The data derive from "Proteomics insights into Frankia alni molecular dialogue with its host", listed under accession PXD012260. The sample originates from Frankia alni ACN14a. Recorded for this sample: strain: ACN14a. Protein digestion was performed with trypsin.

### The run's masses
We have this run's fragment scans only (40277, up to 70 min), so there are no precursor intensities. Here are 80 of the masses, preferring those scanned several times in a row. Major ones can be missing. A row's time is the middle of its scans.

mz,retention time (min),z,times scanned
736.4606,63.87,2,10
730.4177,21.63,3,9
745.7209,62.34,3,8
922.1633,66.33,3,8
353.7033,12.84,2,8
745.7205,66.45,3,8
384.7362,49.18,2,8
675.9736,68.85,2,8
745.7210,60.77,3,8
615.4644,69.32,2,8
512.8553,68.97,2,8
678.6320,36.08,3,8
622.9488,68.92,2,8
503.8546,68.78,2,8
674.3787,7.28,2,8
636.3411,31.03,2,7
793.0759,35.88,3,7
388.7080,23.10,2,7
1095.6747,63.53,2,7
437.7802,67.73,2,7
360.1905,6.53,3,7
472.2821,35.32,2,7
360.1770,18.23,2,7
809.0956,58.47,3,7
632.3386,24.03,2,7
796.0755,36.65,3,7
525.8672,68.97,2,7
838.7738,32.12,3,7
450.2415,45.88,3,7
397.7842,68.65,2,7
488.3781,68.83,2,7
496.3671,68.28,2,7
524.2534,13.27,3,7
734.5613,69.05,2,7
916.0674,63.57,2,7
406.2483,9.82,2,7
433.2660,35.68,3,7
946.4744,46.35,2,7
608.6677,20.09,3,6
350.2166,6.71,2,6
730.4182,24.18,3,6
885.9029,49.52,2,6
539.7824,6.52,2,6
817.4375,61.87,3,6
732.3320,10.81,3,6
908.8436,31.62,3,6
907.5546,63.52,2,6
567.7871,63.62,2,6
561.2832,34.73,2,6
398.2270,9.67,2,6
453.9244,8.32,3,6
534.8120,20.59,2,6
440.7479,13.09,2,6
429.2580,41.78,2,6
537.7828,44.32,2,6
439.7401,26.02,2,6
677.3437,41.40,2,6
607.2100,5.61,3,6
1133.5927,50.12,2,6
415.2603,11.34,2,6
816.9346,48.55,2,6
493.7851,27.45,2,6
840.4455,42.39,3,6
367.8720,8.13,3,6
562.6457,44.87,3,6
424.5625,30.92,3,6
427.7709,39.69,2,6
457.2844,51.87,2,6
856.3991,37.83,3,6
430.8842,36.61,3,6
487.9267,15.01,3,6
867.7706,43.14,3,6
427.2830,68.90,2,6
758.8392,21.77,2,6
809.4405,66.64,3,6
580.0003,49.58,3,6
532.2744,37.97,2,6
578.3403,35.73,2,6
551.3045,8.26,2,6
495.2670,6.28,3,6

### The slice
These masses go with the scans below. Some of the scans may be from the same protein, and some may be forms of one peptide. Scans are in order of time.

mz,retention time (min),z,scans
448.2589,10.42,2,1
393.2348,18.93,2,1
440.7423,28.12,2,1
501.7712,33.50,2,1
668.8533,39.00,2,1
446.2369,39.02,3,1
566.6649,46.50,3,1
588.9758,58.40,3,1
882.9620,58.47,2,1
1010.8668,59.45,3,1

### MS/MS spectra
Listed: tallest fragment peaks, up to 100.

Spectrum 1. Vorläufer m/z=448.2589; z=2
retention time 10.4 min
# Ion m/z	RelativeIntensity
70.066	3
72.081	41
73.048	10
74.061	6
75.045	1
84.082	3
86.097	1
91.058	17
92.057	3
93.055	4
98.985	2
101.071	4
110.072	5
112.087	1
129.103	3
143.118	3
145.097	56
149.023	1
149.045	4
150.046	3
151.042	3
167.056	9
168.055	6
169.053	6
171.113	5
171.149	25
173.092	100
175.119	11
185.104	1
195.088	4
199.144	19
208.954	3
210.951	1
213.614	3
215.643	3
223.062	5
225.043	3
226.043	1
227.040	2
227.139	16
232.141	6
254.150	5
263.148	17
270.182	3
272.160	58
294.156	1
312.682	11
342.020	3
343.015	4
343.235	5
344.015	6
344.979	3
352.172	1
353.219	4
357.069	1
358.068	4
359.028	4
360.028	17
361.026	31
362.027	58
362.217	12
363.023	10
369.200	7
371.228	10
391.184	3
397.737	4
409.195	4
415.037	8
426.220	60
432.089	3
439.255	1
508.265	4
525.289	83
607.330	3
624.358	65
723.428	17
Putative peptide: TAVVVGHGR, 0.99
Peaks accounted for:
ion	m/z
y(1)	175.12
y(2)	232.14
y(3)	369.20
y(4)	426.22
y(4)^2	213.61
y(5)	525.29
y(5)^2	263.15
y(6)	624.36
y(6)^2	312.68
y(7)	723.43
y(7)^2	362.22
y(8)^2	397.74
b(2)	173.09
b(3)	272.16
b(4)	371.23
y(3)-NH3	352.17
y(4)-NH3	409.20
y(5)-NH3	508.27
y(6)-NH3	607.33
b(3)-H2O	254.15
b(4)-H2O	353.22
a(1)	74.06
a(2)	145.10
a(4)	343.24
p-H2O^2	439.26
AV-CO internal	143.12
AV internal	171.11
VV-CO internal	171.15
GH internal	195.09
VV internal	199.14
AVV internal	270.18
VGH internal	294.16
immonium V	72.08
immonium H	110.07
immonium R-NH3	112.09

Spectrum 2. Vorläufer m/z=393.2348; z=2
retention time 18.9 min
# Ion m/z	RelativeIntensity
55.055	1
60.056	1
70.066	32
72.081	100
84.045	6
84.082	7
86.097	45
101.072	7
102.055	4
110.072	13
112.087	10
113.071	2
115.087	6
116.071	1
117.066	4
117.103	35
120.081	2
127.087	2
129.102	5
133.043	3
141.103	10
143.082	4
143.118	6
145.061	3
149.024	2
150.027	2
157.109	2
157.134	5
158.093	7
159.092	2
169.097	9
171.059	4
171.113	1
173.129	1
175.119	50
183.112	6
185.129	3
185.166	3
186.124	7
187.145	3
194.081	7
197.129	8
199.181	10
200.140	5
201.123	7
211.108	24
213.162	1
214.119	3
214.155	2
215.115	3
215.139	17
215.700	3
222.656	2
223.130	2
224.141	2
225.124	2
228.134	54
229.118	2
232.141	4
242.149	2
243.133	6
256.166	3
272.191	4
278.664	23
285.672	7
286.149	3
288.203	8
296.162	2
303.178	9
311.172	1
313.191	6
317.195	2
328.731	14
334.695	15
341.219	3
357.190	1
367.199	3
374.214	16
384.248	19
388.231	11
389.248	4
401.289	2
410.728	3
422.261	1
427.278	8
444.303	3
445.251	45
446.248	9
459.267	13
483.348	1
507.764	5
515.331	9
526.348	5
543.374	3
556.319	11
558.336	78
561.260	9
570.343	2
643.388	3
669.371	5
Putative peptide: VQLAAAGR, 0.99
Peaks accounted for:
ion	m/z
y(1)	175.12
y(2)	232.14
y(3)	303.18
y(4)	374.21
y(5)	445.25
y(5)^2	223.13
y(6)	558.34
b(2)	228.13
b(3)	341.22
y(1)-H2O	157.11
y(1)-NH3	158.09
y(2)-NH3	215.12
y(3)-NH3	286.15
y(4)-NH3	357.19
y(7)-NH3	669.37
b(2)-NH3	211.11
a(2)	200.14
AA-CO internal	115.09
AA internal	143.08
LA-CO internal	157.13
LA internal	185.13
AAA internal	214.12
QL-CO internal	214.16
QL internal	242.15
LAA internal	256.17
immonium V	72.08
immonium Q-NH3	84.05
immonium L/I	86.10
immonium Q	101.07
immonium R-NH3	112.09

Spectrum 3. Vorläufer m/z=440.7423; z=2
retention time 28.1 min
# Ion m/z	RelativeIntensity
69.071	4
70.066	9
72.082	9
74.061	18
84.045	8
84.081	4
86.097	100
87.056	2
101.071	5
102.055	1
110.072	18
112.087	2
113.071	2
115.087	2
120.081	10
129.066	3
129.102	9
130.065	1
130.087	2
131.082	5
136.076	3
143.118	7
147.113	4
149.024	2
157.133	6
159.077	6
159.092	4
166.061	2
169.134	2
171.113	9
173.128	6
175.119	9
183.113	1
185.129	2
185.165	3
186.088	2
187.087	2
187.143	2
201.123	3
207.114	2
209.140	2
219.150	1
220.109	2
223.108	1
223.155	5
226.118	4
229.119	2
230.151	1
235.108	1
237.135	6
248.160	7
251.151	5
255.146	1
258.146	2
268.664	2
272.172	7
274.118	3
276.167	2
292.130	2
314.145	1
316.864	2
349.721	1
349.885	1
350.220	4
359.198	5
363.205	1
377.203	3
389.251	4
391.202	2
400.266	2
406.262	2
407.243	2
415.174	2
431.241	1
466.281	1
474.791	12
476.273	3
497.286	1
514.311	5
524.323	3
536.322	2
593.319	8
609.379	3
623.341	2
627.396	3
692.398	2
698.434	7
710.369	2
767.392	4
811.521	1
Putative peptide: IGSFVETK, 0.99
Peaks accounted for:
ion	m/z
y(1)	147.11
y(2)	248.16
y(3)	377.20
y(4)	476.27
y(5)	623.34
y(6)	710.37
y(7)	767.39
b(2)	171.11
b(3)	258.15
y(1)-H2O	129.10
y(1)-NH3	130.09
a(2)	143.12
a(3)	230.15
GSF-H2O internal	274.12
GSF internal	292.13
immonium V	72.08
immonium T	74.06
immonium E-H2O	84.05
immonium K-NH3	84.08
immonium L/I	86.10
immonium E	102.06
immonium F	120.08
Probably co-isolated: TGLVHLALNKPR/3 at m/z 440.27, with b(2) 159.08, y(1) 175.12, y(2) 272.17, y(3) 400.27, y(4) 514.31, y(5) 627.40, y(6) 698.43, y(7) 811.52

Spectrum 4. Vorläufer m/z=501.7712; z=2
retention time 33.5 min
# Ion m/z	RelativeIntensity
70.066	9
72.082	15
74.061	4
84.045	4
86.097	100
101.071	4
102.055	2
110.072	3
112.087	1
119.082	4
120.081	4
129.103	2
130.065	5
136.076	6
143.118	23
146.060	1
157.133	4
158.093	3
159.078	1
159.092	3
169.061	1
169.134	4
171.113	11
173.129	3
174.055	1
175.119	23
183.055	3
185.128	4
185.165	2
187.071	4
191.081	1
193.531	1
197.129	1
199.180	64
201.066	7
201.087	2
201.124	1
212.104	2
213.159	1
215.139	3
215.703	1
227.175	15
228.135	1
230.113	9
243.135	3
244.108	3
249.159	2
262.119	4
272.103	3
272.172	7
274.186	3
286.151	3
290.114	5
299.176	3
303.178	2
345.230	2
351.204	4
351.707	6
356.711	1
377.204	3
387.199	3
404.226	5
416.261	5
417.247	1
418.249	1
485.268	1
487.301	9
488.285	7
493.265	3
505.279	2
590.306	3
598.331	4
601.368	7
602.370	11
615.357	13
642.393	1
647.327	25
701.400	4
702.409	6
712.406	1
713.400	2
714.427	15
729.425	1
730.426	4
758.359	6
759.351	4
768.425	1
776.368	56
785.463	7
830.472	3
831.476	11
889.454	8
Putative peptide: IIEGWTQR, 0.99
Peaks accounted for:
ion	m/z
y(1)	175.12
y(2)	303.18
y(3)	404.23
y(4)	590.31
y(5)	647.33
y(6)	776.37
y(7)	889.45
b(2)	227.18
y(1)-NH3	158.09
y(2)-NH3	286.15
y(3)-NH3	387.20
y(6)-H2O	758.36
a(2)	199.18
p-NH3^2	493.27
EG-CO internal	159.08
EG-H2O internal	169.06
EG internal	187.07
TQ-H2O internal	212.10
IE-CO internal	215.14
TQ internal	230.11
IE internal	243.14
GW internal	244.11
immonium T	74.06
immonium E-H2O	84.05
immonium L/I	86.10
immonium Q	101.07
immonium E	102.06
immonium R-NH3	112.09
immonium W	159.09
Probably co-isolated: AVTQLALER/2 at m/z 500.79, with b(2) 171.11, y(3) 417.25, y(4) 488.29, y(5) 601.37, y(6) 729.43, y(7) 830.47

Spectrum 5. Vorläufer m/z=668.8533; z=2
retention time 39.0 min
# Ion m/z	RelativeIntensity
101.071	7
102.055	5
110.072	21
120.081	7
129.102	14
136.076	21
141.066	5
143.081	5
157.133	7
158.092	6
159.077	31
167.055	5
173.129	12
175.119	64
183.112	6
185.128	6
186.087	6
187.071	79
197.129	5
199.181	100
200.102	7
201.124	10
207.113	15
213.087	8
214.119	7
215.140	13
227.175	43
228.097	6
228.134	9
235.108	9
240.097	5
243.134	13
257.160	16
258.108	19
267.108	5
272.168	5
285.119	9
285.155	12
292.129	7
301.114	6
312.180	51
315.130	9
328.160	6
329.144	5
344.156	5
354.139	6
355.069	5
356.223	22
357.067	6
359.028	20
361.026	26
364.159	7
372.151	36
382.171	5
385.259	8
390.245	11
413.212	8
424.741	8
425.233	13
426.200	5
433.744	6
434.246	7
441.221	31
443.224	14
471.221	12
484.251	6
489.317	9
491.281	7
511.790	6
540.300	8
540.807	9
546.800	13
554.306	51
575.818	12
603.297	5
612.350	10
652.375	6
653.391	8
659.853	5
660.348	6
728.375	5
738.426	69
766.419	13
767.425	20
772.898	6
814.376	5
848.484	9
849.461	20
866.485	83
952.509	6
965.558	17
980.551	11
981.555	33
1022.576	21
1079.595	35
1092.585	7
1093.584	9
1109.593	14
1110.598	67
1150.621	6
Putative peptide: DAAGGVQAIIEHR, 0.99
Peaks accounted for:
ion	m/z
y(1)	175.12
y(2)	312.18
y(3)	441.22
y(4)	554.31
y(6)	738.43
y(7)	866.49
y(7)^2	433.74
y(8)	965.56
y(9)	1022.58
y(9)^2	511.79
y(10)	1079.60
y(10)^2	540.30
y(11)^2	575.82
b(2)	187.07
b(3)	258.11
b(4)	315.13
b(5)	372.15
b(6)	471.22
y(1)-NH3	158.09
y(7)-H2O	848.48
y(7)-NH3	849.46
y(7)-H2O^2	424.74
y(7)-NH3^2	425.23
b(3)-H2O	240.10
b(5)-H2O	354.14
a(2)	159.08
a(5)	344.16
a(6)	443.22
p-H2O^2	659.85
AA internal	143.08
AI-CO internal	157.13
AI internal	185.13
AGG internal	186.09
QA internal	200.10
GGV internal	214.12
IE-CO internal	215.14
VQ internal	228.13
IE internal	243.13
EH internal	267.11
GVQ internal	285.16
immonium Q	101.07
immonium E	102.06
immonium H	110.07
y(10)^2 M+1	540.81
Probably co-isolated: LIELTNYVSKR/2 at m/z 668.38, with b(2) 227.18, y(3) 390.25, y(4) 489.32, y(5) 652.38, y(6) 766.42, y(8) 980.55, y(9) 1109.59

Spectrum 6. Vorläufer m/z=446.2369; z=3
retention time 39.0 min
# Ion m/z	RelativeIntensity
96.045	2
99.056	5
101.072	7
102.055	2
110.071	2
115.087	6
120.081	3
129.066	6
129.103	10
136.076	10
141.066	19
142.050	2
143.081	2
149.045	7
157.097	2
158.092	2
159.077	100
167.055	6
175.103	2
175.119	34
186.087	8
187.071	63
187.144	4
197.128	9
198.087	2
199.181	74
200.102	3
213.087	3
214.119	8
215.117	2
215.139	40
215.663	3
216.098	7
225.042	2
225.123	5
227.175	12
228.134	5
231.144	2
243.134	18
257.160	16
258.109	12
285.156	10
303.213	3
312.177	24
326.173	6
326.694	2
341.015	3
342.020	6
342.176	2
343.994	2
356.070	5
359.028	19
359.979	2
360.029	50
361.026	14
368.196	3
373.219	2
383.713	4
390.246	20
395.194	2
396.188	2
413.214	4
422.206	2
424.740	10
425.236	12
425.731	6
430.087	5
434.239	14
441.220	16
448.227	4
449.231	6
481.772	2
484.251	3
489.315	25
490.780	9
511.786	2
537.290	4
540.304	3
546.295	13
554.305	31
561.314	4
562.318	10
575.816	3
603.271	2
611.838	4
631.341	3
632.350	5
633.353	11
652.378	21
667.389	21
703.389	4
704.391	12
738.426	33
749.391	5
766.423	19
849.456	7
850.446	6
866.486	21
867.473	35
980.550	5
Same neutral mass as scan 5, in a different charge state and at about the same time. The peaks in common include scan 5's y(2), y(3), y(4), y(6), y(7), y(9)^2, y(10)^2 and y(11)^2.
Putative peptide: DAAGGVQAIIEHR, 0.99
Peaks accounted for:
ion	m/z
y(1)	175.12
y(2)	312.18
y(3)	441.22
y(4)	554.31
y(5)	667.39
y(6)	738.43
y(7)	866.49
y(9)^2	511.79
y(10)^2	540.30
y(11)^2	575.82
b(2)	187.07
b(3)	258.11
y(1)-NH3	158.09
y(7)-NH3	849.46
y(7)-H2O^2	424.74
y(7)-NH3^2	425.24
a(2)	159.08
AGG internal	186.09
AAG internal	200.10
GGV internal	214.12
GVQ internal	285.16
GGVQ internal	342.18
immonium Q	101.07
immonium E	102.06
immonium H	110.07
Probably co-isolated: LIELTNYVSKR/3 at m/z 445.93, with b(2) 227.18, y(2) 303.21, y(3) 390.25, y(4) 489.32, y(5) 652.38, y(6) 766.42, y(7) 867.47, y(8) 980.55

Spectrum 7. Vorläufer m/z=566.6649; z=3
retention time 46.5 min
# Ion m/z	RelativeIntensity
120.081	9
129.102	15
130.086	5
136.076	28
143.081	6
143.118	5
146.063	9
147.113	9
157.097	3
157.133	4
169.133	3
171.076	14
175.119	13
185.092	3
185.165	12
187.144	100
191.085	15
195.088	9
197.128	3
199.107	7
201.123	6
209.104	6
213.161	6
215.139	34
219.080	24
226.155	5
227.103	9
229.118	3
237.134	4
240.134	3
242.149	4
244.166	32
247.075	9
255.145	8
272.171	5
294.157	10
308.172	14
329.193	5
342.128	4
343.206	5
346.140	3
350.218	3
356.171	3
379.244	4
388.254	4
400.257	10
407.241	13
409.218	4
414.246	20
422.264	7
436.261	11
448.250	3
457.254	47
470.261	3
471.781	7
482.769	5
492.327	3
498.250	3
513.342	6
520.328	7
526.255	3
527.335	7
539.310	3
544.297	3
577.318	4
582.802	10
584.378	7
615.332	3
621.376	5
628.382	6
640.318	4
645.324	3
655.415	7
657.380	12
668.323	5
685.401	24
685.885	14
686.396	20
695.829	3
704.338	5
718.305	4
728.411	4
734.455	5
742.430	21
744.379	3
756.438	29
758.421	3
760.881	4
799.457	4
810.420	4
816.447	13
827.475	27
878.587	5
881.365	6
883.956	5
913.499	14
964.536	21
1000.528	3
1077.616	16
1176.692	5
Putative peptide: TLLGHVLHAAGTLAAPR, 0.99
Peaks accounted for:
ion	m/z
y(1)	175.12
y(2)	272.17
y(3)	343.21
y(4)	414.25
y(5)	527.34
y(6)	628.38
y(7)	685.40
y(8)	756.44
y(9)	827.48
y(10)	964.54
y(10)^2	482.77
y(11)	1077.62
y(11)^2	539.31
y(12)	1176.69
y(13)^2	657.38
y(14)^2	685.89
y(15)^2	742.43
b(2)	215.14
b(6)	621.38
b(7)	734.46
b(8)^2	436.26
b(9)^2	471.78
y(2)-NH3	255.15
b(2)-H2O	197.13
a(2)	187.14
AA internal	143.08
VL-CO internal	185.17
GH internal	195.09
HA internal	209.10
VL internal	213.16
HV internal	237.13
AAP internal	240.13
GHV internal	294.16
LGH internal	308.17
HVL internal	350.22
LGHV internal	407.24

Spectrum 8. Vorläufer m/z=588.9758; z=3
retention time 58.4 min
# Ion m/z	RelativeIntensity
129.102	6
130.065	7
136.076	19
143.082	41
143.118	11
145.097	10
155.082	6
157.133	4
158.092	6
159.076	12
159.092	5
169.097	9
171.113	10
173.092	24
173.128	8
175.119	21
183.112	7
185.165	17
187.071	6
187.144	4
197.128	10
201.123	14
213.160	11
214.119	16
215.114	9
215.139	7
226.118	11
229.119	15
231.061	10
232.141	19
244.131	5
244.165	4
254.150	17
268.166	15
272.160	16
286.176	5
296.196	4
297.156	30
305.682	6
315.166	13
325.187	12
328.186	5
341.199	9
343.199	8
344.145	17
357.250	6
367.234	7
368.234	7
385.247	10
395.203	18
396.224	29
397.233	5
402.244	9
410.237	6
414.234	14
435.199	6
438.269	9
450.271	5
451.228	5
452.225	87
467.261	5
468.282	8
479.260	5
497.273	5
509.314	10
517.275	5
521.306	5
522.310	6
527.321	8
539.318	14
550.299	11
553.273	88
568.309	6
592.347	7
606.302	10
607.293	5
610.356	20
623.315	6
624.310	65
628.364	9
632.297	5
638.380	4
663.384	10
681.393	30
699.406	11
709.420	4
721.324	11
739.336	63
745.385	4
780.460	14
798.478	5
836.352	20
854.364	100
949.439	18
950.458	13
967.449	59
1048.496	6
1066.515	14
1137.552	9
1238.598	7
Putative peptide: AAATVLTAVLDDATGYGR, 0.99
Peaks accounted for:
ion	m/z
y(1)	175.12
y(2)	232.14
y(3)	395.20
y(4)	452.23
y(5)	553.27
y(6)	624.31
y(7)	739.34
y(8)	854.36
y(9)	967.45
y(10)	1066.52
y(11)	1137.55
y(12)	1238.60
b(2)	143.08
b(3)	214.12
b(4)	315.17
b(5)	414.23
b(6)	527.32
b(7)	628.36
b(8)	699.41
b(9)	798.48
y(1)-NH3	158.09
y(2)-NH3	215.11
y(4)-NH3	435.20
y(6)-H2O	606.30
y(7)-H2O	721.32
y(8)-H2O	836.35
y(9)-H2O	949.44
y(10)-H2O	1048.50
b(4)-H2O	297.16
b(5)-H2O	396.22
b(7)-H2O	610.36
b(8)-H2O	681.39
b(9)-H2O	780.46
AV-CO internal	143.12
AT-CO internal	145.10
AT-H2O internal	155.08
TG internal	159.08
AV internal	171.11
AT internal	173.09
TV-CO internal	173.13
TV-H2O internal	183.11
VL-CO internal	185.17
DA internal	187.07
LT-CO internal	187.14
LT-H2O internal	197.13
TV internal	201.12
VL internal	213.16
LT internal	215.14
AAT-H2O internal	226.12
LD internal	229.12
DD internal	231.06
AAT internal	244.13
ATV-H2O internal	254.15
LTA-H2O internal	268.17
ATV internal	272.16
LTA internal	286.18
VLD internal	328.19
AATV internal	343.20
LDD internal	344.15
ATVL internal	385.25
immonium Y	136.08

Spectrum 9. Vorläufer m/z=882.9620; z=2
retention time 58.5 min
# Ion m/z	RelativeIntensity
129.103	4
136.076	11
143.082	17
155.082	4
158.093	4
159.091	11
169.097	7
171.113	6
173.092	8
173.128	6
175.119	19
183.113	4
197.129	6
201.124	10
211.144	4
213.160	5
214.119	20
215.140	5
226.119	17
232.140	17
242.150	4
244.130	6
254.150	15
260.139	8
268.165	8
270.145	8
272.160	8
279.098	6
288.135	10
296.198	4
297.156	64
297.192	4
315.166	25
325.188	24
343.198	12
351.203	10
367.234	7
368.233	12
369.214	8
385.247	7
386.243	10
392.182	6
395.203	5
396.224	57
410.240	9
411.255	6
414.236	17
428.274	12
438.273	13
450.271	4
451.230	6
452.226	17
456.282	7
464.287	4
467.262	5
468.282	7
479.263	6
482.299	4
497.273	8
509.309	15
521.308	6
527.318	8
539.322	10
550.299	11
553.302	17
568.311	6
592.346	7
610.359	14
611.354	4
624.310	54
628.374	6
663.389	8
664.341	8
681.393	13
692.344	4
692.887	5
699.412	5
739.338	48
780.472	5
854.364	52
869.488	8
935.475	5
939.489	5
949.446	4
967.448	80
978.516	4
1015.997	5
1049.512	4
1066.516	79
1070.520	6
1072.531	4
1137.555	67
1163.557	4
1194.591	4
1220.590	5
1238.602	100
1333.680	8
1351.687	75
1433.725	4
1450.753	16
Same neutral mass as scan 8, at another charge and at about the same time. Shared peaks include scan 8's y(4), y(6), y(7), y(8), y(9), y(10), y(11) and y(12).
Putative peptide: AAATVLTAVLDDATGYGR, 0.99
Peaks accounted for:
ion	m/z
y(1)	175.12
y(2)	232.14
y(3)	395.20
y(4)	452.23
y(6)	624.31
y(7)	739.34
y(8)	854.36
y(9)	967.45
y(10)	1066.52
y(11)	1137.56
y(12)	1238.60
y(13)	1351.69
y(14)	1450.75
b(2)	143.08
b(3)	214.12
b(4)	315.17
b(5)	414.24
b(6)	527.32
y(1)-NH3	158.09
y(9)-H2O	949.45
y(12)-H2O	1220.59
y(13)-H2O	1333.68
y(14)-NH3	1433.73
b(4)-H2O	297.16
b(5)-H2O	396.22
b(6)-H2O	509.31
b(7)-H2O	610.36
b(8)-H2O	681.39
AT-H2O internal	155.08
AV internal	171.11
AT internal	173.09
TV-CO internal	173.13
TV-H2O internal	183.11
LT-H2O internal	197.13
TV internal	201.12
VL internal	213.16
LT internal	215.14
AAT-H2O internal	226.12
AAT internal	244.13
ATV-H2O internal	254.15
ATV internal	272.16
AATV internal	343.20
ATVL internal	385.25
immonium Y	136.08

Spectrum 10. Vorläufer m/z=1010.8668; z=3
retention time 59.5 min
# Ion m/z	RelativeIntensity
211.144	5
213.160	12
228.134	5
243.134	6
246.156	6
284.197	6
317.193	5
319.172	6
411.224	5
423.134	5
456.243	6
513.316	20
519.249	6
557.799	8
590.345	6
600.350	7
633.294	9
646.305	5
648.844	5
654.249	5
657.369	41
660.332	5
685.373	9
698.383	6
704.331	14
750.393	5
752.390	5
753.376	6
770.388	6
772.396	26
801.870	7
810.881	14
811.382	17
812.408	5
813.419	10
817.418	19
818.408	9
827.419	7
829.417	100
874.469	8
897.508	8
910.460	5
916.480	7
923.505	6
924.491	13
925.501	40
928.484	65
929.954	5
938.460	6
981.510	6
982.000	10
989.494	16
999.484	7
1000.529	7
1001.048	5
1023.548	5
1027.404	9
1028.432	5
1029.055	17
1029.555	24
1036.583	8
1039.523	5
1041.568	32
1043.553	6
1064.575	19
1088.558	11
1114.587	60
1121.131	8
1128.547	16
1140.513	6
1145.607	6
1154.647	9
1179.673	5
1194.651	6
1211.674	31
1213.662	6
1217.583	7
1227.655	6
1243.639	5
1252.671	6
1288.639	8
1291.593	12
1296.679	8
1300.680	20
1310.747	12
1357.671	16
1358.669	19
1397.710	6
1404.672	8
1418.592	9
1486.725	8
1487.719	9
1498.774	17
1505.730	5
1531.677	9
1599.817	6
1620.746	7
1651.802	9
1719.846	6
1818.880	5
Putative peptide: LTRENAQGEEYLTDVVGLLVGDGSPVAAR via the M+1 peak, 0.90
Peaks accounted for:
ion	m/z
y(2)	246.16
y(3)	317.19
y(5)	513.32
y(6)	600.35
y(7)	657.37
y(8)	772.40
y(9)	829.42
y(10)	928.48
y(11)	1041.57
y(12)	1154.65
y(13)	1211.67
y(14)	1310.75
b(6)	685.37
b(7)	813.42
b(9)	999.48
b(10)	1128.55
b(11)	1291.59
b(11)^2	646.31
b(12)	1404.67
b(13)	1505.73
b(13)^2	753.38
b(14)	1620.75
b(14)^2	810.88
b(15)	1719.85
b(16)	1818.88
b(17)^2	938.46
y(10)-H2O	910.46
y(11)-H2O	1023.55
y(13)-NH3	1194.65
b(13)-H2O	1487.72
b(14)-H2O^2	801.87
b(17)-NH3^2	929.95
LV internal	213.16
GLL internal	284.20
b(14)^2 M+1	811.38

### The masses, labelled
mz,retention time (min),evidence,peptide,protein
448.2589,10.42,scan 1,TAVVVGHGR,glmU
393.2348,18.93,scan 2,VQLAAAGR,glmU
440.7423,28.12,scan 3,IGSFVETK,glmU
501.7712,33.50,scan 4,IIEGWTQR,glmU
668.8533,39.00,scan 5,DAAGGVQAIIEHR,glmU
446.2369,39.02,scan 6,DAAGGVQAIIEHR,glmU
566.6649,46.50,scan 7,TLLGHVLHAAGTLAAPR,glmU
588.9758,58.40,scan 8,AAATVLTAVLDDATGYGR,glmU
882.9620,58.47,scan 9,AAATVLTAVLDDATGYGR,glmU
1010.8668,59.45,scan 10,LTRENAQGEEYLTDVVGLLVGDGSPVAAR via the M+1 peak,glmU

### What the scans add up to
- Scans 1, 2, 3, 4, 5, 6, 7, 8, 9 and 10: 8 peptides of Bifunctional protein GlmU (glmU, Q0RCC2). These scans cover residues 9-34, 106-123, 127-139, 170-198, 213-220, 326-333 and 427-434 of its 545 residues.